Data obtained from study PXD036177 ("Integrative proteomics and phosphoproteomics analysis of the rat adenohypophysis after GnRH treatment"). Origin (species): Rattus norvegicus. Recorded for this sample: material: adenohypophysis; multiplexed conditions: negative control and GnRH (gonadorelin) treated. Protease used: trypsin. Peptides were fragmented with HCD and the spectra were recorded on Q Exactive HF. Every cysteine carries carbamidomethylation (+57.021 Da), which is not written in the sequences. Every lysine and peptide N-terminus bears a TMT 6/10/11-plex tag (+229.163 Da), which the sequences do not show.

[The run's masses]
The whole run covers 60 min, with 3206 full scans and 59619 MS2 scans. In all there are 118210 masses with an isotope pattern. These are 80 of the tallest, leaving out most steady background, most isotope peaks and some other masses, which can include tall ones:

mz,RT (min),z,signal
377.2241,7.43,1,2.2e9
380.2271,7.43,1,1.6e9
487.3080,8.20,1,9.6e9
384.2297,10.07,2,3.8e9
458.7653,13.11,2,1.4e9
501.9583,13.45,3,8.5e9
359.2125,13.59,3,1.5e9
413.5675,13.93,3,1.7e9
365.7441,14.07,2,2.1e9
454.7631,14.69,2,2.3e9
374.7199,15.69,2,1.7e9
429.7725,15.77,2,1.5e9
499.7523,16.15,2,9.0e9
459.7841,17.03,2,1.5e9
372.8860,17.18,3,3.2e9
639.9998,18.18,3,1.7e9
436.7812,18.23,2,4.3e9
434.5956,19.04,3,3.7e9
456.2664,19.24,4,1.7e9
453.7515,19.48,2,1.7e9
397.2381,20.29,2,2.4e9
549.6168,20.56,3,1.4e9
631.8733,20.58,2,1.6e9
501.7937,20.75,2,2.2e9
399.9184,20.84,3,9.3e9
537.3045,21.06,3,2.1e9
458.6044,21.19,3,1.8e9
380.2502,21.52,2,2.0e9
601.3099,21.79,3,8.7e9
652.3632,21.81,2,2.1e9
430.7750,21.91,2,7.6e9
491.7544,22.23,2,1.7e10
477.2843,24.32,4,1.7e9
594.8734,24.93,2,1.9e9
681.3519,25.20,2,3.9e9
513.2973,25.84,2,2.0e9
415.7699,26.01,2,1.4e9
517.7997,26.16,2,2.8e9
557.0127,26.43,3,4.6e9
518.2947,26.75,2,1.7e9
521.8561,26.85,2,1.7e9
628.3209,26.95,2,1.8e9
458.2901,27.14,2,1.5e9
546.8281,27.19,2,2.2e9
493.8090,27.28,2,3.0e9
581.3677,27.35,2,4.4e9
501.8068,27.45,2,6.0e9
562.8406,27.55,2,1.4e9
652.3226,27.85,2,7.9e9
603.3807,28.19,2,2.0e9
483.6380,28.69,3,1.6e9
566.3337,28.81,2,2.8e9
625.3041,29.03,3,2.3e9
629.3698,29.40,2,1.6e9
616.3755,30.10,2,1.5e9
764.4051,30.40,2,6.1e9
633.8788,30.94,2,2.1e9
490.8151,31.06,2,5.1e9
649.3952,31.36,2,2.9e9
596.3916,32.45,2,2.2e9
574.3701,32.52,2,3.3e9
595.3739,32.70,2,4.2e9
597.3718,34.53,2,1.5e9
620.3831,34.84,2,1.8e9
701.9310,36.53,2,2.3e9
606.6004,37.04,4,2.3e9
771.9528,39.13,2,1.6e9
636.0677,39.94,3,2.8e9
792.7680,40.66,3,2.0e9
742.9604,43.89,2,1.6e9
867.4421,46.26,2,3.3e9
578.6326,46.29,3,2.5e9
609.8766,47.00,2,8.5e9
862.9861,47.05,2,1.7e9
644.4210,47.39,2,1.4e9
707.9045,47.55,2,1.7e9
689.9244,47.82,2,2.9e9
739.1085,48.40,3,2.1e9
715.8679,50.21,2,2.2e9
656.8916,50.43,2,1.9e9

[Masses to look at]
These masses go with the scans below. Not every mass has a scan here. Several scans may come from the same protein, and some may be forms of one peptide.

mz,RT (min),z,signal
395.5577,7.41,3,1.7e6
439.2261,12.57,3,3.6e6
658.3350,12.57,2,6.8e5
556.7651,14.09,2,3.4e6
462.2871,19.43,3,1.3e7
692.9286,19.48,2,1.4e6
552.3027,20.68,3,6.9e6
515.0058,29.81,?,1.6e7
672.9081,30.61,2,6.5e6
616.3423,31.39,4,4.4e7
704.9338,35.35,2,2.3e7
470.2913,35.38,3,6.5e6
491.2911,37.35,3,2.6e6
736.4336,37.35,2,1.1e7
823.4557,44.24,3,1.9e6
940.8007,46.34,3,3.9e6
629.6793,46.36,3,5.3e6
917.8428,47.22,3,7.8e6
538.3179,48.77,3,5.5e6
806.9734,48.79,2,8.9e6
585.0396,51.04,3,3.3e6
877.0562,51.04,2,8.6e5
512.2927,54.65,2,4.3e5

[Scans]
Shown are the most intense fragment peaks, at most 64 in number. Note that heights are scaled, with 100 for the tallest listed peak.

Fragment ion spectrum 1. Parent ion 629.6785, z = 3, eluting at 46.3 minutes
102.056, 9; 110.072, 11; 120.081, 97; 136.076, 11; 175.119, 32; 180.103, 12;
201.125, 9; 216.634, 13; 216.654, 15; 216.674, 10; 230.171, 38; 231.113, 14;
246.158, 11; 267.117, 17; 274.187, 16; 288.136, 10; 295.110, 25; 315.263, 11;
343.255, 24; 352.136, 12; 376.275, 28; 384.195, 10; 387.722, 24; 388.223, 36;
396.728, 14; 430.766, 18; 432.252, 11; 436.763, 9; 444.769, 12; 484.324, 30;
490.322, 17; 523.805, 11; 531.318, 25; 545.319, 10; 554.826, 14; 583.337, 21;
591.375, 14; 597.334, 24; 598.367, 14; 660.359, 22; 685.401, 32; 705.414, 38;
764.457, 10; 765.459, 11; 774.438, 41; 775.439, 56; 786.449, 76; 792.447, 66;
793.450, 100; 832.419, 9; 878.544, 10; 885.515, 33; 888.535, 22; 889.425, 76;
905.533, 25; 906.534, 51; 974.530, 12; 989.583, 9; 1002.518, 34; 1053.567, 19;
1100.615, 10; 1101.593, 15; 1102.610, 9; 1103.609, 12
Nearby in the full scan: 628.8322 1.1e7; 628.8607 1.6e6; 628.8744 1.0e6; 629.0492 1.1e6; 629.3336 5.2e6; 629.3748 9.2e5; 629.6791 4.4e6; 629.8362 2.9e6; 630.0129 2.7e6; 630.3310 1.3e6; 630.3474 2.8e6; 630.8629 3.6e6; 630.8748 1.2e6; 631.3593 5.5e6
What it could be:
  AMVEN(deam)GGLVTSNPLRV (95%)
Explained peaks: 102.056 (imm. E) | 230.171 (tag ion) | 274.187 (y2) | 432.252 (b2) | 484.324 (y4) | 531.318 (b3) | 598.367 (y5) | 660.359 (b4) | 685.401 (y6) | 786.449 (y7) | 832.419 (b6) | 885.515 (y8) | 889.425 (b7) | 1002.518 (b8) | 1101.593 (b9)

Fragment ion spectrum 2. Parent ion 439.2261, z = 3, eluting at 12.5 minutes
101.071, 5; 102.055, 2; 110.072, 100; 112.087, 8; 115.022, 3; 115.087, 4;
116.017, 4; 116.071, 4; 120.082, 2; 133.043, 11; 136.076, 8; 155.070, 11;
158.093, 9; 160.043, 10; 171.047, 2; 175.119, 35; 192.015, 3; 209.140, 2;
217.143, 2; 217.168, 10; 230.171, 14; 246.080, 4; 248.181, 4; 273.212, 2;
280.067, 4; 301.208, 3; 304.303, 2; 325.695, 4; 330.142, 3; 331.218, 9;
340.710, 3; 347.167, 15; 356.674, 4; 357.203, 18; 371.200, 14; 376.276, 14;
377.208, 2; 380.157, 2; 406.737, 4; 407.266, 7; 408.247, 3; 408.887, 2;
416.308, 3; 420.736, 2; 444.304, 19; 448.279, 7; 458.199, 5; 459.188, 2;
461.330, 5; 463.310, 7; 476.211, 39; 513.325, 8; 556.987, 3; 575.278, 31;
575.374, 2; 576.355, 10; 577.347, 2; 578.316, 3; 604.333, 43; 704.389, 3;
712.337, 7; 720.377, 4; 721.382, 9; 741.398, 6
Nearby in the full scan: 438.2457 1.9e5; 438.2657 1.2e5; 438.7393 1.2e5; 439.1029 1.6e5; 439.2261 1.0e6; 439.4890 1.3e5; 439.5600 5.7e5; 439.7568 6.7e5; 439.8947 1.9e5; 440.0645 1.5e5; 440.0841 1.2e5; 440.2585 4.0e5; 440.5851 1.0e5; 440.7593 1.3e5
What it could be:
  TICHVEGDR (99%)
Explained peaks: 102.055 (imm. E) | 110.072 (imm. H) | 112.087 (imm. R-NH3) | 133.043 (imm. C(cam)) | 158.093 (y1-NH3) | 175.119 (y1) | 230.171 (tag ion) | 330.142 (y3-NH3) | 331.218 (b1) | 347.167 (y3) | 356.674 (y6²⁺) | 371.200 (b4²⁺) | 416.308 (a2) | 420.736 (b5²⁺) | 444.304 (b2) | 458.199 (y4-H2O) | 459.188 (y4-NH3) | 476.211 (y4) | 575.278 (y5) | 604.333 (b3) | 712.337 (y6) | 741.398 (b4)

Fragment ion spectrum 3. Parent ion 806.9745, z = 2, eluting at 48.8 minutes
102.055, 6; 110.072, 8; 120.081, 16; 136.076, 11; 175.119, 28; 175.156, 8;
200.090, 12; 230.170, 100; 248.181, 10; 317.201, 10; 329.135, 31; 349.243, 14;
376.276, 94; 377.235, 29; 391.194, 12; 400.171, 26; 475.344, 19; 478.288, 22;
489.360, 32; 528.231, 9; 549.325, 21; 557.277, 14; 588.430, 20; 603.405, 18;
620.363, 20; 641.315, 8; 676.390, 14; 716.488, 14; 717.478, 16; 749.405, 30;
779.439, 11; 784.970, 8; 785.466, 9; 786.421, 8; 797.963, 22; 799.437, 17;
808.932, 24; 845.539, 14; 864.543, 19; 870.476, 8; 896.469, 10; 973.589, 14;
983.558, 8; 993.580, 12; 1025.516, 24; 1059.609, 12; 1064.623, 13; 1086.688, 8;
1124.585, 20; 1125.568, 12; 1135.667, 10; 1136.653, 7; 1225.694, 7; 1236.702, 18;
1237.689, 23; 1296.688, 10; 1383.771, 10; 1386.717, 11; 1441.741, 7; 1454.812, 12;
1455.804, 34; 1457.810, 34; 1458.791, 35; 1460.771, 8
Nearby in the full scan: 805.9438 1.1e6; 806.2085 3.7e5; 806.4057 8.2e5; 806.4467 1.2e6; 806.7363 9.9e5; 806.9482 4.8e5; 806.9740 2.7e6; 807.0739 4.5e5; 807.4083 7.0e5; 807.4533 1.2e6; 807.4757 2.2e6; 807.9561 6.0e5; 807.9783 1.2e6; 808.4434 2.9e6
What it could be:
  FTAAEFEVLK (99%)
Explained peaks: 102.055 (imm. E) | 120.081 (imm. F) | 230.170 (tag ion) | 349.243 (a1) | 376.276 (y1) | 377.235 (b1) | 478.288 (b2) | 489.360 (y2) | 549.325 (b3) | 588.430 (y3) | 620.363 (b4) | 717.478 (y4) | 749.405 (b5) | 797.963 (precursor-H2O²⁺) | 864.543 (y5) | 896.469 (b6) | 993.580 (y6) | 1025.516 (b7) | 1064.623 (y7) | 1124.585 (b8) | 1135.667 (y8) | 1236.702 (y9)

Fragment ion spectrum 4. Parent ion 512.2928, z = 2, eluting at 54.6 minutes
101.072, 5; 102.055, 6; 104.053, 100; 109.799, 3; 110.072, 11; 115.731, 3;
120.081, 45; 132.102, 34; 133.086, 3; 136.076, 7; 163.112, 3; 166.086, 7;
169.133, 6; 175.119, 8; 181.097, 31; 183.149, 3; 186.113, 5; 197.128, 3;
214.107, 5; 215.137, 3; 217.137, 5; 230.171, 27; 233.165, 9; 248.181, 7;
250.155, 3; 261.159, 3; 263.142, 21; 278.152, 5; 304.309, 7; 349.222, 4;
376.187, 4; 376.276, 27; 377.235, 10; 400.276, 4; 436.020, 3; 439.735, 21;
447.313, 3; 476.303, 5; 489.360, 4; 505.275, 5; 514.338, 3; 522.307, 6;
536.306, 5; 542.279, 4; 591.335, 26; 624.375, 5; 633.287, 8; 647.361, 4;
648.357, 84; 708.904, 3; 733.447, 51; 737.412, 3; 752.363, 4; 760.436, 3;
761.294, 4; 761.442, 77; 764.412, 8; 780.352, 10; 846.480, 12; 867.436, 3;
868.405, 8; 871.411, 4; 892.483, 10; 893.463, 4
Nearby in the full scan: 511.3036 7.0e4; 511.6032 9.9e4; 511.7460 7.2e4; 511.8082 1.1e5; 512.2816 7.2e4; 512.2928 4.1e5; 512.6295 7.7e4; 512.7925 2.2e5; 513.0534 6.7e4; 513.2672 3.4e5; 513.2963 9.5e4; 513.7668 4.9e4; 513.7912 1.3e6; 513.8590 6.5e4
What it could be:
  FVDGLMI (95%)
Explained peaks: 104.053 (imm. M) | 120.081 (imm. F) | 132.102 (y1) | 230.171 (tag ion) | 263.142 (y2) | 377.235 (b1) | 476.303 (b2) | 591.335 (b3) | 648.357 (b4) | 733.447 (a5) | 761.442 (b5) | 892.483 (b6)

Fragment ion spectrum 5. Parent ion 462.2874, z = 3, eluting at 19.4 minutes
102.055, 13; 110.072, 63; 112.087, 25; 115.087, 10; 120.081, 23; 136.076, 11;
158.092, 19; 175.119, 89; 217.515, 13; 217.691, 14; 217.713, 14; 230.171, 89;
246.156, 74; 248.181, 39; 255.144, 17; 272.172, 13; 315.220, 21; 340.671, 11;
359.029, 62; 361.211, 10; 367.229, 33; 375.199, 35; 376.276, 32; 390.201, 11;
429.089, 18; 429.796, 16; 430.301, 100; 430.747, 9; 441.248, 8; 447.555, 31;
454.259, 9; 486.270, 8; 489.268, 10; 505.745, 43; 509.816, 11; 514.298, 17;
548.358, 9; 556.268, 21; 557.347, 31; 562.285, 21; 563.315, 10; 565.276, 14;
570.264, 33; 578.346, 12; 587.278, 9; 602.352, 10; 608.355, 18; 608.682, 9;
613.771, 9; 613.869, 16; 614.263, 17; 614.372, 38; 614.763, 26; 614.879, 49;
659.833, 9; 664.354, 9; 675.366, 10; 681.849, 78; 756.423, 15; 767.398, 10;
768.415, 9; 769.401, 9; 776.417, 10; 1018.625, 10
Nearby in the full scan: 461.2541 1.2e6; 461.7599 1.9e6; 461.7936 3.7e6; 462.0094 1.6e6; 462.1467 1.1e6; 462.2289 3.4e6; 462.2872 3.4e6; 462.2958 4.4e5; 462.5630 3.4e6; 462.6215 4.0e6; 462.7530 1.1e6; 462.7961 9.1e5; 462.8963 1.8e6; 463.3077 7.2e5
What it could be:
  HFIEKPR (98%)
Explained peaks: 102.055 (imm. E) | 110.072 (imm. H) | 112.087 (imm. R-NH3) | 120.081 (imm. F) | 158.092 (y1-NH3) | 175.119 (y1) | 230.171 (tag ion) | 255.144 (y2-NH3) | 272.172 (y2) | 315.220 (y3²⁺) | 367.229 (b1) | 390.201 (int FIE) | 509.816 (y6²⁺) | 514.298 (b2) | 557.347 (b5²⁺) | 756.423 (b4) | 1018.625 (y6)

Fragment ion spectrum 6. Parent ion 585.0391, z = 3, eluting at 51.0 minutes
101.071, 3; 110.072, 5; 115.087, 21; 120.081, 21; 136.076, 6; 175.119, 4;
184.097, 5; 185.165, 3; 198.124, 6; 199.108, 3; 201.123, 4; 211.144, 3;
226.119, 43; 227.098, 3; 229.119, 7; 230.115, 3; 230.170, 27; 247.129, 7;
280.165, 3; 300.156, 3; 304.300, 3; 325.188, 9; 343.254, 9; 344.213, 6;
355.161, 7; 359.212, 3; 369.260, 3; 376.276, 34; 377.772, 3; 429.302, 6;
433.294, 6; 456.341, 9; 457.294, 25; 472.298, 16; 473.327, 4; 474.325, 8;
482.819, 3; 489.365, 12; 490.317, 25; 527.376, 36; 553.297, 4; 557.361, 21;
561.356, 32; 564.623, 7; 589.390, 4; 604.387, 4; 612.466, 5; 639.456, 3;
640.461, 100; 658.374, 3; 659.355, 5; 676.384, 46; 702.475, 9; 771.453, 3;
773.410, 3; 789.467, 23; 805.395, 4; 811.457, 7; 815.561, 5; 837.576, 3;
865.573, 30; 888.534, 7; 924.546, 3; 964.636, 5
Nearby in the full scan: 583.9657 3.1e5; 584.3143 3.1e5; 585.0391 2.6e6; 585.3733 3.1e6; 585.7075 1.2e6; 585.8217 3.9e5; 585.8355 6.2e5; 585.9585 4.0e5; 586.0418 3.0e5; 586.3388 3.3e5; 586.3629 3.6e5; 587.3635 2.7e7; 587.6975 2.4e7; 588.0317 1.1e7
What it could be:
  LLALPQVLDANK (99%)
Explained peaks: 101.071 (imm. Q) | 198.124 (int PQ-CO) | 201.123 (int LD-CO) | 211.144 (int LP) | 226.119 (int PQ) | 229.119 (int LD) | 230.170 (tag ion) | 300.156 (int LDA) | 325.188 (int PQV) | 343.254 (b1) | 376.276 (y1) | 456.341 (b2) | 490.317 (y2) | 527.376 (b3) | 553.297 (int PQVLD) | 561.356 (y3) | 612.466 (a4) | 640.461 (b4) | 658.374 (y4-H2O) | 659.355 (y4-NH3) | 676.384 (y4) | 771.453 (y5-H2O) | 789.467 (y5) | 837.576 (a6) | 865.573 (b6) | 888.534 (y6) | 964.636 (b7)

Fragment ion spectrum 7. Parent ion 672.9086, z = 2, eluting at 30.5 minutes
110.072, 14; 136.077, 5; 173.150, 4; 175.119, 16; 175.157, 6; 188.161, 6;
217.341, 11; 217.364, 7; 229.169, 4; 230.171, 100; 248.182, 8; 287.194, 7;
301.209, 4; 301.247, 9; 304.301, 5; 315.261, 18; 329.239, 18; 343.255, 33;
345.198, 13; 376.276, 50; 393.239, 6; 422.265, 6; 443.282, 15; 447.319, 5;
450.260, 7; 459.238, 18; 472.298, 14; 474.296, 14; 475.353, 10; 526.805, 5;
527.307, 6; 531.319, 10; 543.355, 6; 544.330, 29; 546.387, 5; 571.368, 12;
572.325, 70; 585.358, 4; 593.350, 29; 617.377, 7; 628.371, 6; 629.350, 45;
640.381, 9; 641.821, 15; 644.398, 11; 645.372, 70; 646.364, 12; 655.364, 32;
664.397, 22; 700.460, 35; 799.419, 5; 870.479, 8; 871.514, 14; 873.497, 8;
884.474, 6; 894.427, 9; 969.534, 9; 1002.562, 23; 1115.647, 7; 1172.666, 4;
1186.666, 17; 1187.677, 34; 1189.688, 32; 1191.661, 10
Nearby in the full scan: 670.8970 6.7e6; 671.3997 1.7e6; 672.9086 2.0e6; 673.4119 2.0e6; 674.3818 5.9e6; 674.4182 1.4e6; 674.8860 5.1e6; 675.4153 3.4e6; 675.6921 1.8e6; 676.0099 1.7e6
What it could be:
  IMGNPQVK (98%)
Explained peaks: 230.171 (tag ion) | 315.261 (a1) | 343.255 (b1) | 376.276 (y1) | 474.296 (b2) | 475.353 (y2) | 531.319 (b3) | 645.372 (b4) | 664.397 (precursor-NH3²⁺) | 700.460 (y4) | 870.479 (b6) | 871.514 (y6) | 969.534 (b7) | 1002.562 (y7)

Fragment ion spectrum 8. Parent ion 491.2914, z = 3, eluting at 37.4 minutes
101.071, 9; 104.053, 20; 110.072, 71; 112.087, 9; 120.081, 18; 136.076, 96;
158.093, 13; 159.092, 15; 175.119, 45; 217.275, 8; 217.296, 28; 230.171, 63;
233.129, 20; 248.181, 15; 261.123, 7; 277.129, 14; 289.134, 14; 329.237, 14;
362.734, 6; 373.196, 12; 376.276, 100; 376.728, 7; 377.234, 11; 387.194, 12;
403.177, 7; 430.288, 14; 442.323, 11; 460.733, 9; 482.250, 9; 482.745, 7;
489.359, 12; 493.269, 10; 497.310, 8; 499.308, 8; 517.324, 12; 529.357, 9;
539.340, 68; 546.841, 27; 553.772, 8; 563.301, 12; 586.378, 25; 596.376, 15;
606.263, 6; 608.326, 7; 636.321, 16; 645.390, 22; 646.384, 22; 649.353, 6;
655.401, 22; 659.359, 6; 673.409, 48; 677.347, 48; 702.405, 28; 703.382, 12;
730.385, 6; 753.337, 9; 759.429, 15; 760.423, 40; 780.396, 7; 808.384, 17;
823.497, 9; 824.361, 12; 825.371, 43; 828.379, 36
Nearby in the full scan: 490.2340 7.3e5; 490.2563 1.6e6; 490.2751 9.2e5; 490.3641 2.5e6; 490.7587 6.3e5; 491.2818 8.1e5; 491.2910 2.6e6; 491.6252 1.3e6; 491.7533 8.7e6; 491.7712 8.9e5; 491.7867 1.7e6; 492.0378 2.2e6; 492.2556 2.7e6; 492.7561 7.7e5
What it could be:
  VLSGSPYYK (99%)
Explained peaks: 136.076 (imm. Y) | 230.171 (tag ion) | 329.237 (b1) | 376.276 (y1) | 442.323 (b2) | 529.357 (b3) | 539.340 (y2) | 586.378 (b4) | 655.401 (b5-H2O) | 673.409 (b5) | 702.405 (y3)

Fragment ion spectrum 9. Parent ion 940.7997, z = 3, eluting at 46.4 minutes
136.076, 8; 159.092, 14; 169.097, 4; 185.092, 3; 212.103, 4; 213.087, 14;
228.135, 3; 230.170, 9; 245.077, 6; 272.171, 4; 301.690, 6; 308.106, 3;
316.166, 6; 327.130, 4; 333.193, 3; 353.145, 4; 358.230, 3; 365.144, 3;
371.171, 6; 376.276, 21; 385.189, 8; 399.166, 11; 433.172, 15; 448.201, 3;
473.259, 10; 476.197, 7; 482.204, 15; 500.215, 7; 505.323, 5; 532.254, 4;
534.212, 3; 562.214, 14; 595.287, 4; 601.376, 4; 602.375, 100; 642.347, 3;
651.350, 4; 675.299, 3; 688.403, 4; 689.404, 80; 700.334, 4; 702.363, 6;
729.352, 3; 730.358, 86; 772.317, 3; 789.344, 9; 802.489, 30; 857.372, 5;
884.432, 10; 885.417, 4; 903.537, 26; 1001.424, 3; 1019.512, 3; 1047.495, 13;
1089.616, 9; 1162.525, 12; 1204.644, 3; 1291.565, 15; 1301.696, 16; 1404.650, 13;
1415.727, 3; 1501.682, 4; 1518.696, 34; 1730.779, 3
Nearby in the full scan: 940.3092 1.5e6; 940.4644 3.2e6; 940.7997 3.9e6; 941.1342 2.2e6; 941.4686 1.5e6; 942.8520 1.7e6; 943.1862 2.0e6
What it could be:
  QDEQPGYDELNPDWTLSPEK with an M+1 precursor (99%)
Explained peaks: 136.076 (imm. Y) | 159.092 (imm. W) | 185.092 (int SP) | 212.103 (int NP) | 213.087 (int PD) | 228.135 (int LN) | 230.170 (tag ion) | 245.077 (int DE) | 301.690 (y3²⁺) | 327.130 (int NPD) | 358.230 (b1) | 376.276 (y1) | 399.166 (int PDW) | 433.172 (int PGYD) | 473.259 (b2) | 500.215 (int PDWT) | 505.323 (y2) | 562.214 (int PGYDE) | 602.375 (y3) | 642.347 (y9-H2O²⁺) | 651.350 (y9²⁺) | 675.299 (int PGYDEL) | 689.404 (y4) | 700.334 (int PDWTLS) | 702.363 (a4) | 730.358 (b4) | 802.489 (y5) | 884.432 (b6) | 903.537 (y6) | 1047.495 (b7) | 1089.616 (y7) | 1162.525 (b8) | 1204.644 (y8) | 1291.565 (b9) | 1301.696 (y9) | 1404.650 (b10) | 1415.727 (y10) | 1518.696 (b11) | 1730.779 (b13)

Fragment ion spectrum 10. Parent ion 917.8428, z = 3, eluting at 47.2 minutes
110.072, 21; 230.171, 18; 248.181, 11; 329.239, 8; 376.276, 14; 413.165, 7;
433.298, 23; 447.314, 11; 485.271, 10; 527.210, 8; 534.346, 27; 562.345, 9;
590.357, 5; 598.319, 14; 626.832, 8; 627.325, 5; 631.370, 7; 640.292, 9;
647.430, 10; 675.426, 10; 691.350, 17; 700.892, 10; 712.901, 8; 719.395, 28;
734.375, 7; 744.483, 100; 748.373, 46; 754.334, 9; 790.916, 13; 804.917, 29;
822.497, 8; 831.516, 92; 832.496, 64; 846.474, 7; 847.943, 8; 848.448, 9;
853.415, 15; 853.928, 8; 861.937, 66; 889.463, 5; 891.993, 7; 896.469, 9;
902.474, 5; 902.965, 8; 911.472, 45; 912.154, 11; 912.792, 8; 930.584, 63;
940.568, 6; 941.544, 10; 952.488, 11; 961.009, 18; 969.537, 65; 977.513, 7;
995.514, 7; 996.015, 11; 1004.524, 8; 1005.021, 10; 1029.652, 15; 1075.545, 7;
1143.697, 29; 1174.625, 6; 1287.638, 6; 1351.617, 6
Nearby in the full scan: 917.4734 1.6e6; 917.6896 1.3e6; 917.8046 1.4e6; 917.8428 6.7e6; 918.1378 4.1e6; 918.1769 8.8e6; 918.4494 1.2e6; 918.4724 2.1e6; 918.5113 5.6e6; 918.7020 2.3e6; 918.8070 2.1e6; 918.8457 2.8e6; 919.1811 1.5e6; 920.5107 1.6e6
What it could be:
  VNFEIHPEGENINVVSPLTGK (99%)
Explained peaks: 110.072 (imm. H) | 230.171 (tag ion) | 329.239 (b1) | 376.276 (y1) | 413.165 (int PEGE) | 433.298 (y2) | 485.271 (b6²⁺) | 527.210 (int PEGEN) | 534.346 (y3) | 598.319 (b8²⁺) | 626.832 (b9²⁺) | 640.292 (int PEGENI) | 647.430 (y4) | 691.350 (b10²⁺) | 719.395 (b4) | 744.483 (y5) | 748.373 (b11²⁺) | 804.917 (b12²⁺) | 831.516 (y6) | 861.937 (b13²⁺) | 891.993 (y15²⁺) | 902.474 (b14-H2O²⁺) | 902.965 (b14-NH3²⁺) | 911.472 (b14²⁺) | 930.584 (y7) | 941.544 (a6) | 952.488 (b15-NH3²⁺) | 961.009 (b15²⁺) | 969.537 (b6) | 995.514 (b16-H2O²⁺) | 996.015 (b16-NH3²⁺) | 1004.524 (b16²⁺) | 1005.021 (b16²⁺+i) | 1029.652 (y8) | 1143.697 (y9)

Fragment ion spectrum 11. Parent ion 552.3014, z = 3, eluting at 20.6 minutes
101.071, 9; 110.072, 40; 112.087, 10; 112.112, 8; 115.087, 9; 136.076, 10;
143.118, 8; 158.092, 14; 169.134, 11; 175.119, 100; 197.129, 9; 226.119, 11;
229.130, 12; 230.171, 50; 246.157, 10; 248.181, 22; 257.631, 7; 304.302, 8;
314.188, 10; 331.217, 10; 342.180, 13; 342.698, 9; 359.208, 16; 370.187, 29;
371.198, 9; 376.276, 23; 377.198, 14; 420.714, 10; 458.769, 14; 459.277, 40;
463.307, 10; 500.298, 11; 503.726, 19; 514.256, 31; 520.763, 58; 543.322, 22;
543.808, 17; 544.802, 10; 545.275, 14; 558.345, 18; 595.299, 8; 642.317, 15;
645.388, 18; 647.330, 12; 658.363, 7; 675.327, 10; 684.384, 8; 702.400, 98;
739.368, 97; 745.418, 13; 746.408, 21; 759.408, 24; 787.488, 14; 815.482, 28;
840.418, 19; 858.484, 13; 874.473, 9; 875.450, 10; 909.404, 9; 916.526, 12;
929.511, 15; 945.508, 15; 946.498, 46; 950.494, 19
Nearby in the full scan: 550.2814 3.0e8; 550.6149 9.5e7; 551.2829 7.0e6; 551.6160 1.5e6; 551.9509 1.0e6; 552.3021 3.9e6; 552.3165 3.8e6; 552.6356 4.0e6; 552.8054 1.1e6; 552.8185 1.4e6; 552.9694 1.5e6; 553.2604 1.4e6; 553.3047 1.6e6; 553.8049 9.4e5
What it could be:
  TQVSGITPQHMAR (99%)
Explained peaks: 101.071 (imm. Q) | 110.072 (imm. H) | 112.087 (imm. R-NH3) | 158.092 (y1-NH3) | 175.119 (y1) | 226.119 (int PQ) | 229.130 (y2-NH3) | 230.171 (tag ion) | 246.157 (y2) | 257.631 (y4²⁺) | 331.217 (b1) | 370.187 (y6²⁺) | 377.198 (y3) | 420.714 (y7²⁺) | 459.277 (b2) | 514.256 (y4) | 558.345 (b3) | 642.317 (y5) | 684.384 (b5-H2O) | 702.400 (b5) | 739.368 (y6) | 787.488 (a6) | 815.482 (b6) | 840.418 (y7) | 916.526 (b7)

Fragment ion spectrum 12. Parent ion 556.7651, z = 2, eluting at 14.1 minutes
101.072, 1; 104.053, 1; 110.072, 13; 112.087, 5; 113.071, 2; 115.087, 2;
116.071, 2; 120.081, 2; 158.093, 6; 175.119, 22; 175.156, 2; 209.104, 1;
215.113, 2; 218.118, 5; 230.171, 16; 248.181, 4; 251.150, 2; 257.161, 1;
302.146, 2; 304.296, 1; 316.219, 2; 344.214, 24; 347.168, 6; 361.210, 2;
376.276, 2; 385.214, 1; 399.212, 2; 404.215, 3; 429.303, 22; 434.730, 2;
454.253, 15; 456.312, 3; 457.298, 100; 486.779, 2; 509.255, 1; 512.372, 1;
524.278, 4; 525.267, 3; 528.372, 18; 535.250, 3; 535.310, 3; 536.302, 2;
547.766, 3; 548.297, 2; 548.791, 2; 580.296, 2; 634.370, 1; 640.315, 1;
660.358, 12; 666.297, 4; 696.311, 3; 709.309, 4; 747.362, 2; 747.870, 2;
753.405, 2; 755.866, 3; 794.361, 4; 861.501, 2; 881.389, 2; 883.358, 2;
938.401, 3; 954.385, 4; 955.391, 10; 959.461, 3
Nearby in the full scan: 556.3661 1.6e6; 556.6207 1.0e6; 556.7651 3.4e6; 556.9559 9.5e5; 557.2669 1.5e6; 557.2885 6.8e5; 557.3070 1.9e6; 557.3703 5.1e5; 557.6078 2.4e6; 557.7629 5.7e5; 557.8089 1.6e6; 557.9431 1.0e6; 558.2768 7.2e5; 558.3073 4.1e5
What it could be:
  MCLCSGR (55%)
Explained peaks: 104.053 (imm. M) | 112.087 (imm. R-NH3) | 158.093 (y1-NH3) | 175.119 (y1) | 215.113 (y2-NH3) | 230.171 (tag ion) | 302.146 (y3-NH3) | 361.210 (b1) | 547.766 (precursor-H2O²⁺) | 794.361 (b4) | 881.389 (b5) | 938.401 (b6)

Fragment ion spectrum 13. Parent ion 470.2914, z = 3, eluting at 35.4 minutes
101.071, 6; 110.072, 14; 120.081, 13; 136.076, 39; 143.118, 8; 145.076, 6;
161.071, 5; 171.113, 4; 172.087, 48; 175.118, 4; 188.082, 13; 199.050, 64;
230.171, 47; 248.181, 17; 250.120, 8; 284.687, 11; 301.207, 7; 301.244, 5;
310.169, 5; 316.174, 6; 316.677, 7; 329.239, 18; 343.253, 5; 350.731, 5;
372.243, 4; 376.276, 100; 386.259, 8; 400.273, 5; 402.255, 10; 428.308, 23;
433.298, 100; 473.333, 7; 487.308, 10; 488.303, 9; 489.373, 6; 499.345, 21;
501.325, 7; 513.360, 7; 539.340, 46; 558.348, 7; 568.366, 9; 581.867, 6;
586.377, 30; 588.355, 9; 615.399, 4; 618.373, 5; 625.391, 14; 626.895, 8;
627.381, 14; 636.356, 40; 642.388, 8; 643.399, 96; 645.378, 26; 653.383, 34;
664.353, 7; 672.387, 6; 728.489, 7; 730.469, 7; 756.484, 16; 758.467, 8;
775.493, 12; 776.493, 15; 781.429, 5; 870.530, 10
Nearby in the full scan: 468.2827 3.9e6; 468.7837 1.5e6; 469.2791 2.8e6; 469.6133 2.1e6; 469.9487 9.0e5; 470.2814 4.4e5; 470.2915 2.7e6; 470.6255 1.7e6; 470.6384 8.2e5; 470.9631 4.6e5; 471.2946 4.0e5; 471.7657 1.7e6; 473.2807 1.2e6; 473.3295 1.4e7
What it could be:
  VVASGLNYK (99%)
Explained peaks: 136.076 (imm. Y) | 143.118 (int VA-CO) | 171.113 (int VA) | 230.171 (tag ion) | 301.244 (a1) | 329.239 (b1) | 376.276 (y1) | 428.308 (b2) | 499.345 (b3) | 539.340 (y2) | 568.366 (b4-H2O) | 586.377 (b4) | 625.391 (b5-H2O) | 636.356 (y3-NH3) | 643.399 (b5) | 653.383 (y3) | 728.489 (a6) | 756.484 (b6) | 870.530 (b7)

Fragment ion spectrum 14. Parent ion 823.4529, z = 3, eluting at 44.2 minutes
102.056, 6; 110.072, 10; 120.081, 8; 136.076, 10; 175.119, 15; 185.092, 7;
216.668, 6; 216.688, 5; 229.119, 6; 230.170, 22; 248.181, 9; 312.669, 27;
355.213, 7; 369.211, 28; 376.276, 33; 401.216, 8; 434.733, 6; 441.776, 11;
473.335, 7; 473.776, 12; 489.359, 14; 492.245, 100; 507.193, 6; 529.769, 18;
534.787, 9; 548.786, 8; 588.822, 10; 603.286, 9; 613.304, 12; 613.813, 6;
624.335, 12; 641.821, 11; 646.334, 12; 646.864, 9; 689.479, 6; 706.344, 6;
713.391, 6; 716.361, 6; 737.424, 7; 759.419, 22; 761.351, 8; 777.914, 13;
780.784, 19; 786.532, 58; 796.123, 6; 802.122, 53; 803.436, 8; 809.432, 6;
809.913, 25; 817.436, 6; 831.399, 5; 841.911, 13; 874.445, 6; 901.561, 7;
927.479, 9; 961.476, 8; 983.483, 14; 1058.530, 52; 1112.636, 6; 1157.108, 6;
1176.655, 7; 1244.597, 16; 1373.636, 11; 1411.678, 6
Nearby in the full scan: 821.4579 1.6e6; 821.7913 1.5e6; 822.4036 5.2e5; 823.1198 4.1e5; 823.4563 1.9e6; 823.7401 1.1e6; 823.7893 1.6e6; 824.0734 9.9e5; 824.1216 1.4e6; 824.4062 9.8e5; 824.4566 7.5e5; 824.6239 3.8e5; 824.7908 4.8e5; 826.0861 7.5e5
What it could be:
  M(ox)KPDETPM(ox)FDPSLLK (99%)
Explained peaks: 102.056 (imm. E) | 120.081 (imm. F) | 230.170 (tag ion) | 376.276 (y1) | 473.776 (b4²⁺) | 489.359 (y2) | 507.193 (int PM(ox)FD) | 588.822 (b6²⁺) | 646.864 (y9²⁺) | 689.479 (y4) | 786.532 (y5) | 802.122 (precursor-CH4SO³⁺) | 817.436 (precursor-H2O³⁺) | 841.911 (b10²⁺) | 901.561 (y6) | 1112.636 (b6-CH4SO) | 1176.655 (b6)
Apparently also in the isolation window: AAHDLMDIEGEPSLDCTPIR, 3+, precursor 823.74. Ions: 175.119 (y1) | 624.335 (b4) | 646.334 (y5) | 874.445 (y7) | 961.476 (y8) | 983.483 (b7) | 1058.530 (y9) | 1244.597 (y11) | 1373.636 (y12) | 1411.678 (b11)

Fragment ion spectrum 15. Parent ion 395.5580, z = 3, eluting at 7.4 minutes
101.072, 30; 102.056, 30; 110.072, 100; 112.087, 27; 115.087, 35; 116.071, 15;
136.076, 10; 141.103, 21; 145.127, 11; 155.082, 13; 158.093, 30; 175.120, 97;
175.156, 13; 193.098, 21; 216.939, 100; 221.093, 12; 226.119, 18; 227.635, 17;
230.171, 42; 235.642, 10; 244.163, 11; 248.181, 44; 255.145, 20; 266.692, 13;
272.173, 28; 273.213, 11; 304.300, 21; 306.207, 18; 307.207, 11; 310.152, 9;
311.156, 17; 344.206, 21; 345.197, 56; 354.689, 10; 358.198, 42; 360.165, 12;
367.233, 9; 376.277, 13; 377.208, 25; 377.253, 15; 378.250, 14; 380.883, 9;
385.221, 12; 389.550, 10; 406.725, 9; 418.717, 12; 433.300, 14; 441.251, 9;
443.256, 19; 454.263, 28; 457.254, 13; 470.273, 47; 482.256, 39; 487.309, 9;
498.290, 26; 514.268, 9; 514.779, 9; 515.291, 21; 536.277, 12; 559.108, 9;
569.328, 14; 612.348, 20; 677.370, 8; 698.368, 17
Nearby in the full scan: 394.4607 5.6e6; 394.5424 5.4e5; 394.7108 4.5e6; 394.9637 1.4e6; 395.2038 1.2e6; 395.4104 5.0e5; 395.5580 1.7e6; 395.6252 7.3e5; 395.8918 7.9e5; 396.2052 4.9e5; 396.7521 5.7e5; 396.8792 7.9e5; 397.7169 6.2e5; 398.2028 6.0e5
What it could be:
  REAEPTPR (45%)
Explained peaks: 102.056 (imm. E) | 112.087 (imm. R-NH3) | 158.093 (y1-NH3) | 175.120 (y1) | 230.171 (tag ion) | 235.642 (y4²⁺) | 255.145 (y2-NH3) | 272.173 (y2) | 358.198 (b4²⁺) | 389.550 (precursor-H2O³⁺) | 406.725 (b5²⁺) | 457.254 (b6²⁺) | 470.273 (y4) | 498.290 (b2-NH3) | 569.328 (b3-NH3) | 698.368 (b4-NH3)

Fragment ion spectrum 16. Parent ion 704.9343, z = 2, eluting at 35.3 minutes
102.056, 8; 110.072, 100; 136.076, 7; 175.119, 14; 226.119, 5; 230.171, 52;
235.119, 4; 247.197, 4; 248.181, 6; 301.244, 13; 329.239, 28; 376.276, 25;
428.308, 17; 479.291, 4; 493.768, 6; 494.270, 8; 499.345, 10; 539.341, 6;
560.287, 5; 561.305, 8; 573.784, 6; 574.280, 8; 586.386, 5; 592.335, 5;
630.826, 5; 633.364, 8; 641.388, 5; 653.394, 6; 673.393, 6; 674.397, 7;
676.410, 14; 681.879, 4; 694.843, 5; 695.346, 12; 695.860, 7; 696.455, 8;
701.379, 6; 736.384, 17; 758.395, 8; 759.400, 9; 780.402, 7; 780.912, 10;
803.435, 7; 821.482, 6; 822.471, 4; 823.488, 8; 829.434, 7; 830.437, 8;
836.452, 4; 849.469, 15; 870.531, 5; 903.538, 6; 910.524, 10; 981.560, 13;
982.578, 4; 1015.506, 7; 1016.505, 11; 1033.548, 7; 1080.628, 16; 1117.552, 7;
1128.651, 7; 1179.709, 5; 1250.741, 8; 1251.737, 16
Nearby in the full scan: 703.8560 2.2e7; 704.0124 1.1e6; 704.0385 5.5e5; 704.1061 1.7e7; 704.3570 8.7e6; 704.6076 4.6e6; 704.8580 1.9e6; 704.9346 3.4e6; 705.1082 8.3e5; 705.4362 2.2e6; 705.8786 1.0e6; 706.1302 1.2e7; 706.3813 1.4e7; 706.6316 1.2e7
The same neutral mass as scan 13, in a different charge state and at about the same time. Recurring here: scan 13's b1, b2, b3, b4, b7, y1, y2 and y3.
What it could be:
  VVASGLNYK (99%)
Explained peaks: 136.076 (imm. Y) | 230.171 (tag ion) | 301.244 (a1) | 329.239 (b1) | 376.276 (y1) | 428.308 (b2) | 499.345 (b3) | 539.341 (y2) | 586.386 (b4) | 653.394 (y3) | 823.488 (y5) | 870.531 (b7) | 910.524 (y6) | 981.560 (y7) | 1080.628 (y8)
Apparently also in the isolation window: YQSAGLHCLELGHTGEAGPQAMVR, 4+, precursor 703.60. Ions: 175.119 (y1) | 701.379 (y6) | 736.384 (b5) | 829.434 (y8) | 849.469 (b6) | 1015.506 (y10)

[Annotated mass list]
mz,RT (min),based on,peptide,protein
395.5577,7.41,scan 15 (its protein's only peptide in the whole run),REAEPTPR (only a guess),"Usp39, if the peptide is right (rests on one peptide)"
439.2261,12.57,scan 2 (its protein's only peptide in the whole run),TICHVEGDR,Akap11 (rests on one peptide)
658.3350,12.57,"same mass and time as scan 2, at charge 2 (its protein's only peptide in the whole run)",TICHVEGDR,Akap11 (rests on one peptide)
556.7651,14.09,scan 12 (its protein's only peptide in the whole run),MCLCSGR (uncertain),"Sirt1, if the peptide is right (rests on one peptide)"
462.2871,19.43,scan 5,HFIEKPR,Nbas
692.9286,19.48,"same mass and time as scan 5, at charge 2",HFIEKPR,Nbas
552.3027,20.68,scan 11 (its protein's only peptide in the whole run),TQVSGITPQHMAR,Isg20 (rests on one peptide)
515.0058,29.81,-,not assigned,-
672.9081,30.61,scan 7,IMGNPQVK,Hemoglobin subunit beta-2 (P11517) (or a close relative)
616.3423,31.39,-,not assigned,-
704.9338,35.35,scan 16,VVASGLNYK,Nbas
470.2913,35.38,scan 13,VVASGLNYK,Nbas
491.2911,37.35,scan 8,VLSGSPYYK,Nbas
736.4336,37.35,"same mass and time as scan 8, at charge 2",VLSGSPYYK,Nbas
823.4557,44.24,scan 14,M(ox)KPDETPM(ox)FDPSLLK,Gnpnat1
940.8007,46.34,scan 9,QDEQPGYDELNPDWTLSPEK with an M+1 precursor,Nbas
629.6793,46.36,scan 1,AMVEN(deam)GGLVTSNPLRV,Acadvl
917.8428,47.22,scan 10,VNFEIHPEGENINVVSPLTGK,Nbas
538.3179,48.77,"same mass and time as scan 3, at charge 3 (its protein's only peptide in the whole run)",FTAAEFEVLK,Ift52 (rests on one peptide)
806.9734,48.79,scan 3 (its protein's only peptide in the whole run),FTAAEFEVLK,Ift52 (rests on one peptide)
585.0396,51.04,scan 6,LLALPQVLDANK,Nbas
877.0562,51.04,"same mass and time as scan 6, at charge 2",LLALPQVLDANK,Nbas
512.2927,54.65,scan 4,FVDGLMI,Rps3

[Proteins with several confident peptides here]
- Scans 5, 6, 8, 9, 10, 13 and 16: 6 peptides of NBAS subunit of NRZ tethering complex (Nbas, F1M0U5). These scans cover residues 310-318, 392-411, 1403-1423, 1570-1581, 1815-1823 and 1949-1955 of its 2393 residues.